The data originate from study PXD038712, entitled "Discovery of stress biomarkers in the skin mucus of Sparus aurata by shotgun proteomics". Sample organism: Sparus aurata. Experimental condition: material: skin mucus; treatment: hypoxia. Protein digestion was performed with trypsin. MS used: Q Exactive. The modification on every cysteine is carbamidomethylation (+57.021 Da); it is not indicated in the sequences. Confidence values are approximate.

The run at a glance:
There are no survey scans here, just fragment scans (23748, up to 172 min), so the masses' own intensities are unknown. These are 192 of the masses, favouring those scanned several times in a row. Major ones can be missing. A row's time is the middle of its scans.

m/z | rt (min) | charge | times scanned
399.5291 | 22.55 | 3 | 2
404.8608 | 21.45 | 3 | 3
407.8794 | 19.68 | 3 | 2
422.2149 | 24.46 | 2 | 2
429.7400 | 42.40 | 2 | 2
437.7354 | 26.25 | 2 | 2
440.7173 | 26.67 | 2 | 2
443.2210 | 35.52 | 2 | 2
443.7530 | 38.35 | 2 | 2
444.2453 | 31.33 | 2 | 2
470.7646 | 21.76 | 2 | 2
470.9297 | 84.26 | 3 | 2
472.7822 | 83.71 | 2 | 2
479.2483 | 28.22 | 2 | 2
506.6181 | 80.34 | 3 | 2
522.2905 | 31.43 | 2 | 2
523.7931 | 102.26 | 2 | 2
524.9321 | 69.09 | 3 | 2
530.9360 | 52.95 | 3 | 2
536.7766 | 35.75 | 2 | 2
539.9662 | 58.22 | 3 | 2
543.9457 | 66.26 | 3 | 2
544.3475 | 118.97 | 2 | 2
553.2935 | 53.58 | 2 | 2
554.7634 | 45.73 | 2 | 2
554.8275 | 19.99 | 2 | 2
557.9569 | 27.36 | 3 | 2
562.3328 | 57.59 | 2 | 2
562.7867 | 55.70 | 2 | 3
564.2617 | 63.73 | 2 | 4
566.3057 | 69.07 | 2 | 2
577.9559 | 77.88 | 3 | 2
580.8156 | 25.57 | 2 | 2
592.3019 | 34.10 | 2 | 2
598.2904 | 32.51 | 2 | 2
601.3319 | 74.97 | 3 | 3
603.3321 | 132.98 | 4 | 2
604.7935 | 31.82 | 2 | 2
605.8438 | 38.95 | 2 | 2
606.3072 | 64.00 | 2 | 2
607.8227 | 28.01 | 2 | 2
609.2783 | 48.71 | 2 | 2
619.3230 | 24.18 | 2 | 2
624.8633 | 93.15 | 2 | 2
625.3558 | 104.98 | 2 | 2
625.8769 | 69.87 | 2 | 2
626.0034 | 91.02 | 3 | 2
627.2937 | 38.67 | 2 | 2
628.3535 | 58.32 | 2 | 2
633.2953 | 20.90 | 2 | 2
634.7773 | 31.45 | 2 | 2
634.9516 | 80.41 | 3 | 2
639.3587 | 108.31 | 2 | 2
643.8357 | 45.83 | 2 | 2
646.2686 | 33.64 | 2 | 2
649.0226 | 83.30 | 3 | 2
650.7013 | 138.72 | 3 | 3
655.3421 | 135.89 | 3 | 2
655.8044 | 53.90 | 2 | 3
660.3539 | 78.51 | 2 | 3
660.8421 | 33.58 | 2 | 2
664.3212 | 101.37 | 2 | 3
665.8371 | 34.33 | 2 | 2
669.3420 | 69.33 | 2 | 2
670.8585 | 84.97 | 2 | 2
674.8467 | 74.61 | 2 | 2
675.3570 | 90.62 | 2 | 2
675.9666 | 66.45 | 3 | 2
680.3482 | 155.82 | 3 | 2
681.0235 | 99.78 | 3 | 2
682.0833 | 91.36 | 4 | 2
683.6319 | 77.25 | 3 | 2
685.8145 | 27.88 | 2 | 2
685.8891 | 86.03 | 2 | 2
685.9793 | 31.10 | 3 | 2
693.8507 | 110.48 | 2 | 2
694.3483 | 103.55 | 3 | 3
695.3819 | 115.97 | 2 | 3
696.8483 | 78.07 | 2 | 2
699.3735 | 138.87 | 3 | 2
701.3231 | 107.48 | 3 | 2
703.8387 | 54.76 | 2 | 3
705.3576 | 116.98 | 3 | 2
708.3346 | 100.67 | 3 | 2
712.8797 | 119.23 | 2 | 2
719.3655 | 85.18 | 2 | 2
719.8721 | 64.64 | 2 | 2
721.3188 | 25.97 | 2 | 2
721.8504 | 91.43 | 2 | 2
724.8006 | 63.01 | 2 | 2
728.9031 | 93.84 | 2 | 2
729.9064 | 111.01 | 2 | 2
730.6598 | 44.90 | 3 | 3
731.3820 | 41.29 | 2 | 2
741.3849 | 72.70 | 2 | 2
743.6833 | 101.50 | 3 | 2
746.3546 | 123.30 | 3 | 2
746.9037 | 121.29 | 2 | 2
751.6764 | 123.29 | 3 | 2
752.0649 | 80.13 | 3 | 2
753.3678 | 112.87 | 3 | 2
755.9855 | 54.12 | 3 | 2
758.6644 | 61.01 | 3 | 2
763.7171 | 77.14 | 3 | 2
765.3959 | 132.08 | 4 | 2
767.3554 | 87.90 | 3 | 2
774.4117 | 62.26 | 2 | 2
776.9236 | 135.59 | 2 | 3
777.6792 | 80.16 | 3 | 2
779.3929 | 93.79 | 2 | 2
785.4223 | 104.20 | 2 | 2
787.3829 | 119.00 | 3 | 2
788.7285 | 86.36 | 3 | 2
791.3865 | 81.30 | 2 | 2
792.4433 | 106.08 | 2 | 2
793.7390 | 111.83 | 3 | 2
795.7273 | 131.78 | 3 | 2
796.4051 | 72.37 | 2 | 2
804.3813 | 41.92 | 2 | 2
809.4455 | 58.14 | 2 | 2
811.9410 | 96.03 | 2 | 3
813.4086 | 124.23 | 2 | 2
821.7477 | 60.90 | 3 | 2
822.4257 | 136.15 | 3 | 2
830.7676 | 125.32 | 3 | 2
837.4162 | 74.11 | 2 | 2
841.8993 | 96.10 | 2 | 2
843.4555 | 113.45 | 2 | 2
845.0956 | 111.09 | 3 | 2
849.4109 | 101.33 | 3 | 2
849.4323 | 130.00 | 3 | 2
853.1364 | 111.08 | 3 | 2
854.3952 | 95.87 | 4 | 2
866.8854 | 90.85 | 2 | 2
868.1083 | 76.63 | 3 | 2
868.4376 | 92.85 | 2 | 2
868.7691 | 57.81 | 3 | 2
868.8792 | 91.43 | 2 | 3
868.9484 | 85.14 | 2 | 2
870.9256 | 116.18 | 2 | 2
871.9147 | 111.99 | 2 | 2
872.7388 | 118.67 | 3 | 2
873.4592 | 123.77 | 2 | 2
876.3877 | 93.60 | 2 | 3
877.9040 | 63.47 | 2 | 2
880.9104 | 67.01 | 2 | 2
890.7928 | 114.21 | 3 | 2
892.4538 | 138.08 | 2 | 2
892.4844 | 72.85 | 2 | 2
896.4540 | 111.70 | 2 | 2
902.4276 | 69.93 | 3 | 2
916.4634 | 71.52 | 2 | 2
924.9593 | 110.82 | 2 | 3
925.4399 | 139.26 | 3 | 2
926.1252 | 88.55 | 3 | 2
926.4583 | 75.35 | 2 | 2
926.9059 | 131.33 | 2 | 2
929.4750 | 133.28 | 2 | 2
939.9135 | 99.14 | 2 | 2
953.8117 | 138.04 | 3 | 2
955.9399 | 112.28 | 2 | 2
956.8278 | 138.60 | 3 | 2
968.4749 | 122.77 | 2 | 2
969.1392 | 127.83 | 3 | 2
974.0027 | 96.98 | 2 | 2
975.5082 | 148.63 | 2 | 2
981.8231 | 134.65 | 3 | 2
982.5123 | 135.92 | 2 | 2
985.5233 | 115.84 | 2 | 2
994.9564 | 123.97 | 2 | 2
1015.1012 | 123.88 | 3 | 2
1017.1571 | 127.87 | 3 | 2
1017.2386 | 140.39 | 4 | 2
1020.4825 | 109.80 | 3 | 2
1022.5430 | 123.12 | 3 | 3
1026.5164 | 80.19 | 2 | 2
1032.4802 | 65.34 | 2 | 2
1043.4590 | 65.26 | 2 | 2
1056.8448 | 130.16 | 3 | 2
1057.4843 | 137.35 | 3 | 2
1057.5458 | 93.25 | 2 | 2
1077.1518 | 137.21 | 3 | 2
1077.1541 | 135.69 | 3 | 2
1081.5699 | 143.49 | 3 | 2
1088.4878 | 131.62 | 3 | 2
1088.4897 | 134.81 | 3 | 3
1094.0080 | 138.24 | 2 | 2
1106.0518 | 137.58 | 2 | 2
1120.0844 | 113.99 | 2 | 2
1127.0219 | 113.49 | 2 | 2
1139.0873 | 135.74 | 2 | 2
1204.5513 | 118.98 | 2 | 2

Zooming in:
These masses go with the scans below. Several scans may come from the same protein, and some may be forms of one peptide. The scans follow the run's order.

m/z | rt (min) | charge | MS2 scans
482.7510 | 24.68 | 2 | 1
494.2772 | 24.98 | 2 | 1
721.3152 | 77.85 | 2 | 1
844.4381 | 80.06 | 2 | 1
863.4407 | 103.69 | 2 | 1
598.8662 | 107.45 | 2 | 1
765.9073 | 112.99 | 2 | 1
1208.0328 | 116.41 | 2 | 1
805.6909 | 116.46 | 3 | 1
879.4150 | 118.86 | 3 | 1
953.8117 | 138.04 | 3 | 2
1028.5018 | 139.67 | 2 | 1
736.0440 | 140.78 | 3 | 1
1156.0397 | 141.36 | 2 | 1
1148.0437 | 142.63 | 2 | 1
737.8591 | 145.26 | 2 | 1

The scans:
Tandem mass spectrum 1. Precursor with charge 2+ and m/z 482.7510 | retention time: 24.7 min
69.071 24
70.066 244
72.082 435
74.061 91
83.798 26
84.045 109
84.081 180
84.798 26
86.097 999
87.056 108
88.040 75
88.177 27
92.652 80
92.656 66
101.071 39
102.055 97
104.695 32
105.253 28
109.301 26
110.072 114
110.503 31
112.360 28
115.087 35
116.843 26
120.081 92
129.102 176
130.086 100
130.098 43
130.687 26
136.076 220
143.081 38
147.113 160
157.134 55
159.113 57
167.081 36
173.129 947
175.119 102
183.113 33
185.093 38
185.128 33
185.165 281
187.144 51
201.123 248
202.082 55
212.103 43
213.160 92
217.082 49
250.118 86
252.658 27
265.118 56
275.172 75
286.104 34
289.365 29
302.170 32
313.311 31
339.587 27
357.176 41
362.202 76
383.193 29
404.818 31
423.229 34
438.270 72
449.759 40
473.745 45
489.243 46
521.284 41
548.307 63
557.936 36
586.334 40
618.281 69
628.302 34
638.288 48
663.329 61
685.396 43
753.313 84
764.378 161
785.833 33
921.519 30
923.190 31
Peak annotations: 147.113 [y1], 275.172 [y3], 362.202 [y4], 548.307 [y6], 663.329 [y7], 764.378 [y8], 201.123 [b2], 302.170 [b3], 129.102 [y1-18], 130.086 [y1-17], 183.113 [b2-18], 173.129 [a2], 473.745 [parent-18^2], 217.082 [TD internal], 72.082 [Imm-V], 74.061 [Imm-T], 84.081 [Imm-K-17], 86.097 [Imm-L/I], 88.040 [Imm-D]
Likeliest peptide: SLTDSVSGAK
Confidence in the match: confident

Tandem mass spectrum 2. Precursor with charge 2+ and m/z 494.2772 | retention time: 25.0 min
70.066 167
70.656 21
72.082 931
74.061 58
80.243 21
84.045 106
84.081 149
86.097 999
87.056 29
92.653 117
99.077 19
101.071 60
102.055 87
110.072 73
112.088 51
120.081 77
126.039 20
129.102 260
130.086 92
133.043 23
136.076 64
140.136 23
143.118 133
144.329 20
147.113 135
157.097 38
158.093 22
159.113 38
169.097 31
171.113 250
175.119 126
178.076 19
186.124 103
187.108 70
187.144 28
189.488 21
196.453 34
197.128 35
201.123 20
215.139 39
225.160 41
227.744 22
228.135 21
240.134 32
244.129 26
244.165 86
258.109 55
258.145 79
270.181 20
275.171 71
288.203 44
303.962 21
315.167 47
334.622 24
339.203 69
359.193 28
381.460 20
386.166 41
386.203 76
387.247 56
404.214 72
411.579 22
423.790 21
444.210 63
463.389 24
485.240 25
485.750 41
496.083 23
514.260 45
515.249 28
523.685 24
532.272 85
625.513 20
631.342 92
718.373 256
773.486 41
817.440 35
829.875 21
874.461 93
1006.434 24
Peak annotations: 147.113 [y1], 275.171 [y2], 404.214 [y3], 532.272 [y4], 631.342 [y5], 718.373 [y6], 817.440 [y7], 874.461 [y8], 171.113 [b2], 270.181 [b3], 129.102 [y1-18], 130.086 [y1-17], 258.145 [y2-17], 386.203 [y3-18], 514.260 [y4-18], 515.249 [y4-17], 339.203 [b4-18], 143.118 [a2], 157.097 [GV internal], 159.113 [VS-28 internal], 169.097 [VS-18 internal], 187.108 [VS internal], 228.135 [VQ internal], 244.129 [GVS internal], 258.109 [QE internal], 315.167 [SVQ internal], 386.166 [QEQ internal], 444.210 [SVQE internal], 72.082 [Imm-V], 84.045 [Imm-E-18], 84.081 [Imm-K-17], 86.097 [Imm-L/I], 101.071 [Imm-Q], 102.055 [Imm-E]
Likeliest peptide: LGVSVQEQK
Confidence in the match: confident

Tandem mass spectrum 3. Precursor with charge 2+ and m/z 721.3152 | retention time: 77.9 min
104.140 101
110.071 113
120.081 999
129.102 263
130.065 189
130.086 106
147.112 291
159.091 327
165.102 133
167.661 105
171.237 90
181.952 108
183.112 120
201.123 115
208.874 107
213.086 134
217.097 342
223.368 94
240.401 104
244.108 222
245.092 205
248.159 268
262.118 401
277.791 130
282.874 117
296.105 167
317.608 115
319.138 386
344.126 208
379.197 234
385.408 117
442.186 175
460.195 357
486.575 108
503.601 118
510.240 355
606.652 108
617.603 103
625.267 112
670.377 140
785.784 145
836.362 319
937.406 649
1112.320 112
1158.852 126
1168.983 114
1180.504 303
Peak annotations: 147.112 [y1], 248.159 [y2], 379.197 [y3], 510.240 [y4], 625.267 [y5], 836.362 [y7], 937.406 [y8], 1180.504 [y10], 262.118 [b2], 319.138 [b3], 129.102 [y1-18], 130.086 [y1-17], 244.108 [b2-18], 245.092 [b2-17], 213.086 [PD internal], 344.126 [PDM internal], 120.081 [Imm-F], 159.091 [Imm-W]
Likeliest peptide: FNGWTNPDMMTK
Confidence in the match: confident

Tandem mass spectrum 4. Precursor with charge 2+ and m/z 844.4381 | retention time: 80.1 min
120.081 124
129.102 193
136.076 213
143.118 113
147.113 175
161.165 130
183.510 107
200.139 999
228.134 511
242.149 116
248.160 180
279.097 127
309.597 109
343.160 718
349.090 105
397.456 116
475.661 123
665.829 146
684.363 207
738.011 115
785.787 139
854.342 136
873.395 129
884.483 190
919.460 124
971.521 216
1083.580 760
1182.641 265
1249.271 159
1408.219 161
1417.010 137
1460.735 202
Peak annotations: 147.113 [y1], 248.160 [y2], 684.363 [y6], 884.483 [y8], 1083.580 [y10], 1182.641 [y11], 1460.735 [y13], 228.134 [b2], 343.160 [b3], 129.102 [y1-18], 200.139 [a2], 279.097 [DY internal], 136.076 [Imm-Y]
Likeliest peptide: NIDYVAQSIHEAVTK
Confidence in the match: confident

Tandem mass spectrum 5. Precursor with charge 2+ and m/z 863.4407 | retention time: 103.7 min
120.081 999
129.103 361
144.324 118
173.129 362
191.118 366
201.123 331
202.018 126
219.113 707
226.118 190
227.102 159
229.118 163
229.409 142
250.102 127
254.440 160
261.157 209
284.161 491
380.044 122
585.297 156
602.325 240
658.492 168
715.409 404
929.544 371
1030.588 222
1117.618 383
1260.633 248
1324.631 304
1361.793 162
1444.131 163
Peak annotations: 261.157 [y2], 602.325 [y5], 715.409 [y6], 929.544 [y8], 1030.588 [y9], 1117.618 [y10], 219.113 [b2], 129.103 [y1-18], 585.297 [y5-17], 191.118 [a2], 120.081 [Imm-F]
Likeliest peptide: FAAGDFSTTIIQNVNK
Confidence in the match: fairly confident

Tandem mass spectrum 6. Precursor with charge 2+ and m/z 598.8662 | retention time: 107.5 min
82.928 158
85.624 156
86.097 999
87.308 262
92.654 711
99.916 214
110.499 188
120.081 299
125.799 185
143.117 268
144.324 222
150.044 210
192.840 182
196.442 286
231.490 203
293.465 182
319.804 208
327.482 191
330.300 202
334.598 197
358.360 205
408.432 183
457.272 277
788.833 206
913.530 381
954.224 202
Peak annotations: no assignments
Likeliest peptide: unidentified

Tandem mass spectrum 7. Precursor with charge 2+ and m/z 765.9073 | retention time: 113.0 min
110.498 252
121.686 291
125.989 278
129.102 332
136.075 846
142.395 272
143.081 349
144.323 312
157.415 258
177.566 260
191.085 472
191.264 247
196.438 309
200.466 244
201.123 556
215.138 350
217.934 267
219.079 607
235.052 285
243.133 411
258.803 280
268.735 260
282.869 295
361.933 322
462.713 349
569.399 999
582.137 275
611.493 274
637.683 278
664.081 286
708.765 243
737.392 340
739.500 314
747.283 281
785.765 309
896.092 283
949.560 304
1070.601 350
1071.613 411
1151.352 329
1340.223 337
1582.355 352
Peak annotations: 569.399 [y5], 739.500 [y7], 1070.601 [y10], 219.079 [b2], 129.102 [y1-18], 191.085 [a2], 1071.613 [y10 iso1]
Likeliest peptide: SMLESDEGIPLLVK
Confidence in the match: fairly confident

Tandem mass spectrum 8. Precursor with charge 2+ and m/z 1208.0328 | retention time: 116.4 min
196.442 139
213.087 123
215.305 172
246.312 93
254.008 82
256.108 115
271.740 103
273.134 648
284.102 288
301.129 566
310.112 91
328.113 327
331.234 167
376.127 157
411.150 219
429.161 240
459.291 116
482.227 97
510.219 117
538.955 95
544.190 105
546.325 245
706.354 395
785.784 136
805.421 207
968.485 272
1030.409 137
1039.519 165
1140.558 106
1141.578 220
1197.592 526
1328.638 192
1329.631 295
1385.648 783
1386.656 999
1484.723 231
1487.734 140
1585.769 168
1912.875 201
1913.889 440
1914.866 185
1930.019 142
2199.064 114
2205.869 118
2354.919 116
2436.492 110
Peak annotations: 331.234 [y3], 459.291 [y4], 546.325 [y5], 706.354 [y6], 805.421 [y7], 968.485 [y8], 1039.519 [y9], 1197.592 [y11], 1328.638 [y12], 1385.648 [y13], 1484.723 [y14], 1585.769 [y15], 1912.875 [y18], 301.129 [b2], 1030.409 [b9], 284.102 [b2-17], 273.134 [a2], 213.087 [DP internal], 328.113 [DPD internal], 376.127 [CSQ internal], 429.161 [PDDT internal], 1329.631 [y12 iso1], 1386.656 [y13 iso1], 1913.889 [y18 iso1]
Likeliest peptide: NWSDPDDTVGMGTAYVCSQIAK
Confidence in the match: confident

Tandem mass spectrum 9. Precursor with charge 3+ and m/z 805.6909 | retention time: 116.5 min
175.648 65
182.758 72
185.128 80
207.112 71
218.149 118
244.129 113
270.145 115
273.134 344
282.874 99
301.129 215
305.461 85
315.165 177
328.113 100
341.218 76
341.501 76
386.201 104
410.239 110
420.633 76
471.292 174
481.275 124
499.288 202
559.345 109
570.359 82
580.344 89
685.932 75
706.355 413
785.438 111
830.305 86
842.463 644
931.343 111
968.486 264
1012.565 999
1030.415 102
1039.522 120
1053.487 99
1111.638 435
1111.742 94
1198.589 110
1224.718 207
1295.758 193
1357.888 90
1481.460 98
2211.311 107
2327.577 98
Same neutral mass as scan 8, in a different charge state and at about the same time. Shared peaks include scan 8's b2, b9, y6, y8 and y9.
Peak annotations: 218.149 [y2], 706.355 [y6], 968.486 [y8], 1039.522 [y9], 301.129 [b2], 931.343 [b8], 1030.415 [b9], 273.134 [a2], 328.113 [DPD internal]
Likeliest peptide: NWSDPDDTVGMGTAYVCSQIAK
Confidence in the match: fairly confident

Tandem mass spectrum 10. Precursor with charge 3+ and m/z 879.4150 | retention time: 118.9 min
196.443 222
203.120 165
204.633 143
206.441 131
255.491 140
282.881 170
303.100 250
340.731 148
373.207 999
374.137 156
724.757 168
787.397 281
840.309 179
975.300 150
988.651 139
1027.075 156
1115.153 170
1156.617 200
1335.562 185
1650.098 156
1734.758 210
Peak annotations: 373.207 [y3], 787.397 [y6], 303.100 [b2], 374.137 [b3], 1335.562 [b11]
Likeliest peptide: (+42.01)-MEAQANFSREEINSTVWEVPEK
Confidence in the match: tentative

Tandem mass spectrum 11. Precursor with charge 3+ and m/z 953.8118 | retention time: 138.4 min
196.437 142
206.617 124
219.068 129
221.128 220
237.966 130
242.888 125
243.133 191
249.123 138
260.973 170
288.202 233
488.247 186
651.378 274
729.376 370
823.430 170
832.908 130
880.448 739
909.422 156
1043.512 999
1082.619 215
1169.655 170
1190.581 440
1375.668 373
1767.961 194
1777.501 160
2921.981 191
Peak annotations: 288.202 [y2], 651.378 [y5], 823.430 [y7], 880.448 [y8], 1043.512 [y9], 1190.581 [y10], 1375.668 [y12], 243.133 [b2], 729.376 [b7]
Likeliest peptide: IEGSDKVPVDPSLFGQFYGGDSYIIR
Confidence in the match: fairly confident

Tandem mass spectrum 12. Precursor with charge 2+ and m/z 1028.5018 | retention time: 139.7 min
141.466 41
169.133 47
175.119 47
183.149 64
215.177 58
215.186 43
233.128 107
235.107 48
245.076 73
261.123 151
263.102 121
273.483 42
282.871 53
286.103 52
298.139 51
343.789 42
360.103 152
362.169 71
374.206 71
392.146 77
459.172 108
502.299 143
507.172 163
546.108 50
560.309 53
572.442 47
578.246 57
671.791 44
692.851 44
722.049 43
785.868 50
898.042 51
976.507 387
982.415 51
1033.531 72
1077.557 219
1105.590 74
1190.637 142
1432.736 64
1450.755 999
Peak annotations: 175.119 [y1], 502.299 [y4], 976.507 [y8], 1077.557 [y9], 1190.637 [y10], 1450.755 [y12], 263.102 [b2], 392.146 [b3], 507.172 [b4], 1432.736 [y12-18], 235.107 [a2], 233.128 [PY-28 internal], 245.076 [DE internal], 261.123 [PY internal], 360.103 [DED internal], 362.169 [TPY internal], 374.206 [PYL internal], 459.172 [DEDV internal]
Likeliest peptide: FDEDVPYLTPYVDEVVR
Confidence in the match: confident

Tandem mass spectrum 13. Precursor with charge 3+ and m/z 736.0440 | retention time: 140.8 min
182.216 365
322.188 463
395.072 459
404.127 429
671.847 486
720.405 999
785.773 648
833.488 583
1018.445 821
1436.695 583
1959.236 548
Peak annotations: 1018.445 [y8], 322.188 [b3], 720.405 [b7], 833.488 [b8]
Likeliest peptide: AHLLADVIQNIQSDSQYYK
Confidence in the match: tentative

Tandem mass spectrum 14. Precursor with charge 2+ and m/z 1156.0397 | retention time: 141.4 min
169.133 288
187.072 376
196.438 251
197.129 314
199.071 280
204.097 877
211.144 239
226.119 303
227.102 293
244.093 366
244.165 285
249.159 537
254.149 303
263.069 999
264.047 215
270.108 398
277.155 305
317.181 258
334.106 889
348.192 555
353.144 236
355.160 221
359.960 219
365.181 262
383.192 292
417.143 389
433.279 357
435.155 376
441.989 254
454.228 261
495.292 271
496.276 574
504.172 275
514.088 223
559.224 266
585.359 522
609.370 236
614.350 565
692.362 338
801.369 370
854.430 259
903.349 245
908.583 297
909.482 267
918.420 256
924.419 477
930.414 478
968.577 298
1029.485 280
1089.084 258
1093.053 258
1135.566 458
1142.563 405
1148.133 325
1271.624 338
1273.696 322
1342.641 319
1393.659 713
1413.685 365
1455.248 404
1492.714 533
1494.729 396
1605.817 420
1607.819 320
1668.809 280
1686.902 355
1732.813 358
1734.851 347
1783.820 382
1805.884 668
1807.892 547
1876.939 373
Peak annotations: 204.097 [y2], 317.181 [y3], 692.362 [y6], 1135.566 [y10], 1393.659 [y12], 1492.714 [y13], 1605.817 [y14], 1734.851 [y15], 1805.884 [y16], 1876.939 [y17], 263.069 [b2], 334.106 [b3], 435.155 [b4], 918.420 [b9], 1732.813 [b16], 924.419 [b17^2], 187.072 [y2-17], 199.071 [b2-64], 270.108 [b3-64], 417.143 [b4-18], 559.224 [b6-18], 854.430 [b9-64], 801.369 [b15-18^2], 1668.809 [b16-64], 1783.820 [b17-64]
Likeliest peptide: M(+15.99)DATAAELVEERDTALDFLGQ
Confidence in the match: confident

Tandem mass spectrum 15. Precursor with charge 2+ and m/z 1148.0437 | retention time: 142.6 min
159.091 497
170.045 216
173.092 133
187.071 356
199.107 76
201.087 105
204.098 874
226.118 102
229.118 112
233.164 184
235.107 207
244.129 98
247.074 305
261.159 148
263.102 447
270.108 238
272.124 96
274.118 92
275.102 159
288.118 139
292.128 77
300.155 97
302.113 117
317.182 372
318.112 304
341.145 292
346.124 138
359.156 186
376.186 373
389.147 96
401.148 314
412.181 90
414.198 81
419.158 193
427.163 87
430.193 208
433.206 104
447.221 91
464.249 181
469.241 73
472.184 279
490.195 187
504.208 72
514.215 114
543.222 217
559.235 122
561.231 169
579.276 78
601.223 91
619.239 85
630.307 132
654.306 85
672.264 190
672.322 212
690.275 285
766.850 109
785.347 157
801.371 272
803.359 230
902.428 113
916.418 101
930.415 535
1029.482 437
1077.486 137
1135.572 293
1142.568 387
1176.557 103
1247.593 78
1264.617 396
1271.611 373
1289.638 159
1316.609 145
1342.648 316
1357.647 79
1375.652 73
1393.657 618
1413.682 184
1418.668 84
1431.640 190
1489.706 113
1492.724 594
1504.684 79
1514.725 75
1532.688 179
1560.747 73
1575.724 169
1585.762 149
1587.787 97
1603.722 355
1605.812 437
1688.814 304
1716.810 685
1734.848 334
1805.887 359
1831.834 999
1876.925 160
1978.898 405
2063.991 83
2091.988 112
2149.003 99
Compared with scan 14, this peptide measures about 15.99 Da lighter. Shared peaks include scan 14's y3, y10, y12, y13, y14, y15, y16 and y17. Shifted by that mass: that scan's b2 to 247.074, b3 to 318.112, b4 to 419.158, b9 to 902.428, b16 to 1716.810.
Peak annotations: 204.098 [y2], 317.182 [y3], 464.249 [y4], 579.276 [y5], 1135.572 [y10], 1264.617 [y11], 1393.657 [y12], 1492.724 [y13], 1605.812 [y14], 1734.848 [y15], 1805.887 [y16], 1876.925 [y17], 247.074 [b2], 318.112 [b3], 419.158 [b4], 490.195 [b5], 561.231 [b6], 690.275 [b7], 803.359 [b8], 902.428 [b9], 1316.609 [b12], 1431.640 [b13], 1532.688 [b14], 766.850 [b14^2], 1603.722 [b15], 1716.810 [b16], 1831.834 [b17], 916.418 [b17^2], 1978.898 [b18], 2091.988 [b19], 2149.003 [b20], 187.071 [y2-17], 300.155 [y3-17], 447.221 [y4-17], 1247.593 [y11-17], 1375.652 [y12-18], 1587.787 [y14-18], 401.148 [b4-18], 472.184 [b5-18], 543.222 [b6-18], 672.264 [b7-18], 785.347 [b8-18], 1504.684 [a14], 1575.724 [a15], 1688.814 [a16], 2063.991 [a19], 173.092 [AT internal], 201.087 [AE internal], 226.118 [ATA-18 internal], 229.118 [VE internal], 233.164 [FL-28 internal], 235.107 [DF-28 internal], 244.129 [ATA internal], 261.159 [FL internal], 263.102 [DF internal], 270.108 [DAT-18 internal], 272.124 [AAE internal], 288.118 [DAT internal], 359.156 [DATA internal], 376.186 [LDF internal], 433.206 [DFLG internal]
Likeliest peptide: MDATAAELVEERDTALDFLGQ
Confidence in the match: confident

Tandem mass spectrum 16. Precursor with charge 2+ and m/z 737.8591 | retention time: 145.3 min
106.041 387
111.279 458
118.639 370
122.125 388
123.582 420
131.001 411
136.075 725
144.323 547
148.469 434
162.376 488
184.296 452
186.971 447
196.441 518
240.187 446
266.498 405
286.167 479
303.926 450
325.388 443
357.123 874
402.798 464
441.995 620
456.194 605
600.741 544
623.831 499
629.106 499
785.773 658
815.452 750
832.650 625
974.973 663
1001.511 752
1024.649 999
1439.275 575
Peak annotations: 815.452 [y6], 1001.511 [y8], 357.123 [b3-18], 456.194 [b4-18]
Likeliest peptide: (+42.01)-MNSVADWLVQNR
Confidence in the match: tentative

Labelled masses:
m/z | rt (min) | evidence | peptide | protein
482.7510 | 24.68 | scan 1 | SLTDSVSGAK | APAF1
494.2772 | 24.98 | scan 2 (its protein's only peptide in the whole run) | LGVSVQEQK | ISG15 ubiquitin like modifier (A0A671XAJ7) (rests on one peptide)
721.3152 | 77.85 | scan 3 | FNGWTNPDMMTK | Serpin B6 (A0A671Z2S3)
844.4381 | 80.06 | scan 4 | NIDYVAQSIHEAVTK | GOT1
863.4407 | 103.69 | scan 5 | FAAGDFSTTIIQNVNK | ATP6V1D
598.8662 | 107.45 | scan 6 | unlabelled | -
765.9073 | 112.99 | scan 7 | SMLESDEGIPLLVK | DIAPH1
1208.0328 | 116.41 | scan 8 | NWSDPDDTVGMGTAYVCSQIAK | GSN
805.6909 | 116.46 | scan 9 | NWSDPDDTVGMGTAYVCSQIAK | GSN
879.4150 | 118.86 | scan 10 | (+42.01)-MEAQANFSREEINSTVWEVPEK (uncertain) | mapk13, if the peptide is right
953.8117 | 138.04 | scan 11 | IEGSDKVPVDPSLFGQFYGGDSYIIR | GSN
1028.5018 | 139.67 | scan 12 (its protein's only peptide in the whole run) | FDEDVPYLTPYVDEVVR | UQCRB (rests on one peptide)
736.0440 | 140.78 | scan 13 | AHLLADVIQNIQSDSQYYK (uncertain) | DCPS, if the peptide is right
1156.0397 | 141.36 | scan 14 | M(+15.99)DATAAELVEERDTALDFLGQ | MDH1
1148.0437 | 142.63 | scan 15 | MDATAAELVEERDTALDFLGQ | MDH1
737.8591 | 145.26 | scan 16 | (+42.01)-MNSVADWLVQNR (uncertain) | rpz5, if the peptide is right

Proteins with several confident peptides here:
- Scans 8, 9 and 11: 2 peptides of Gelsolin (GSN, A0A671U3D8). These scans cover residues 400-421 and 457-482 of its 784 residues.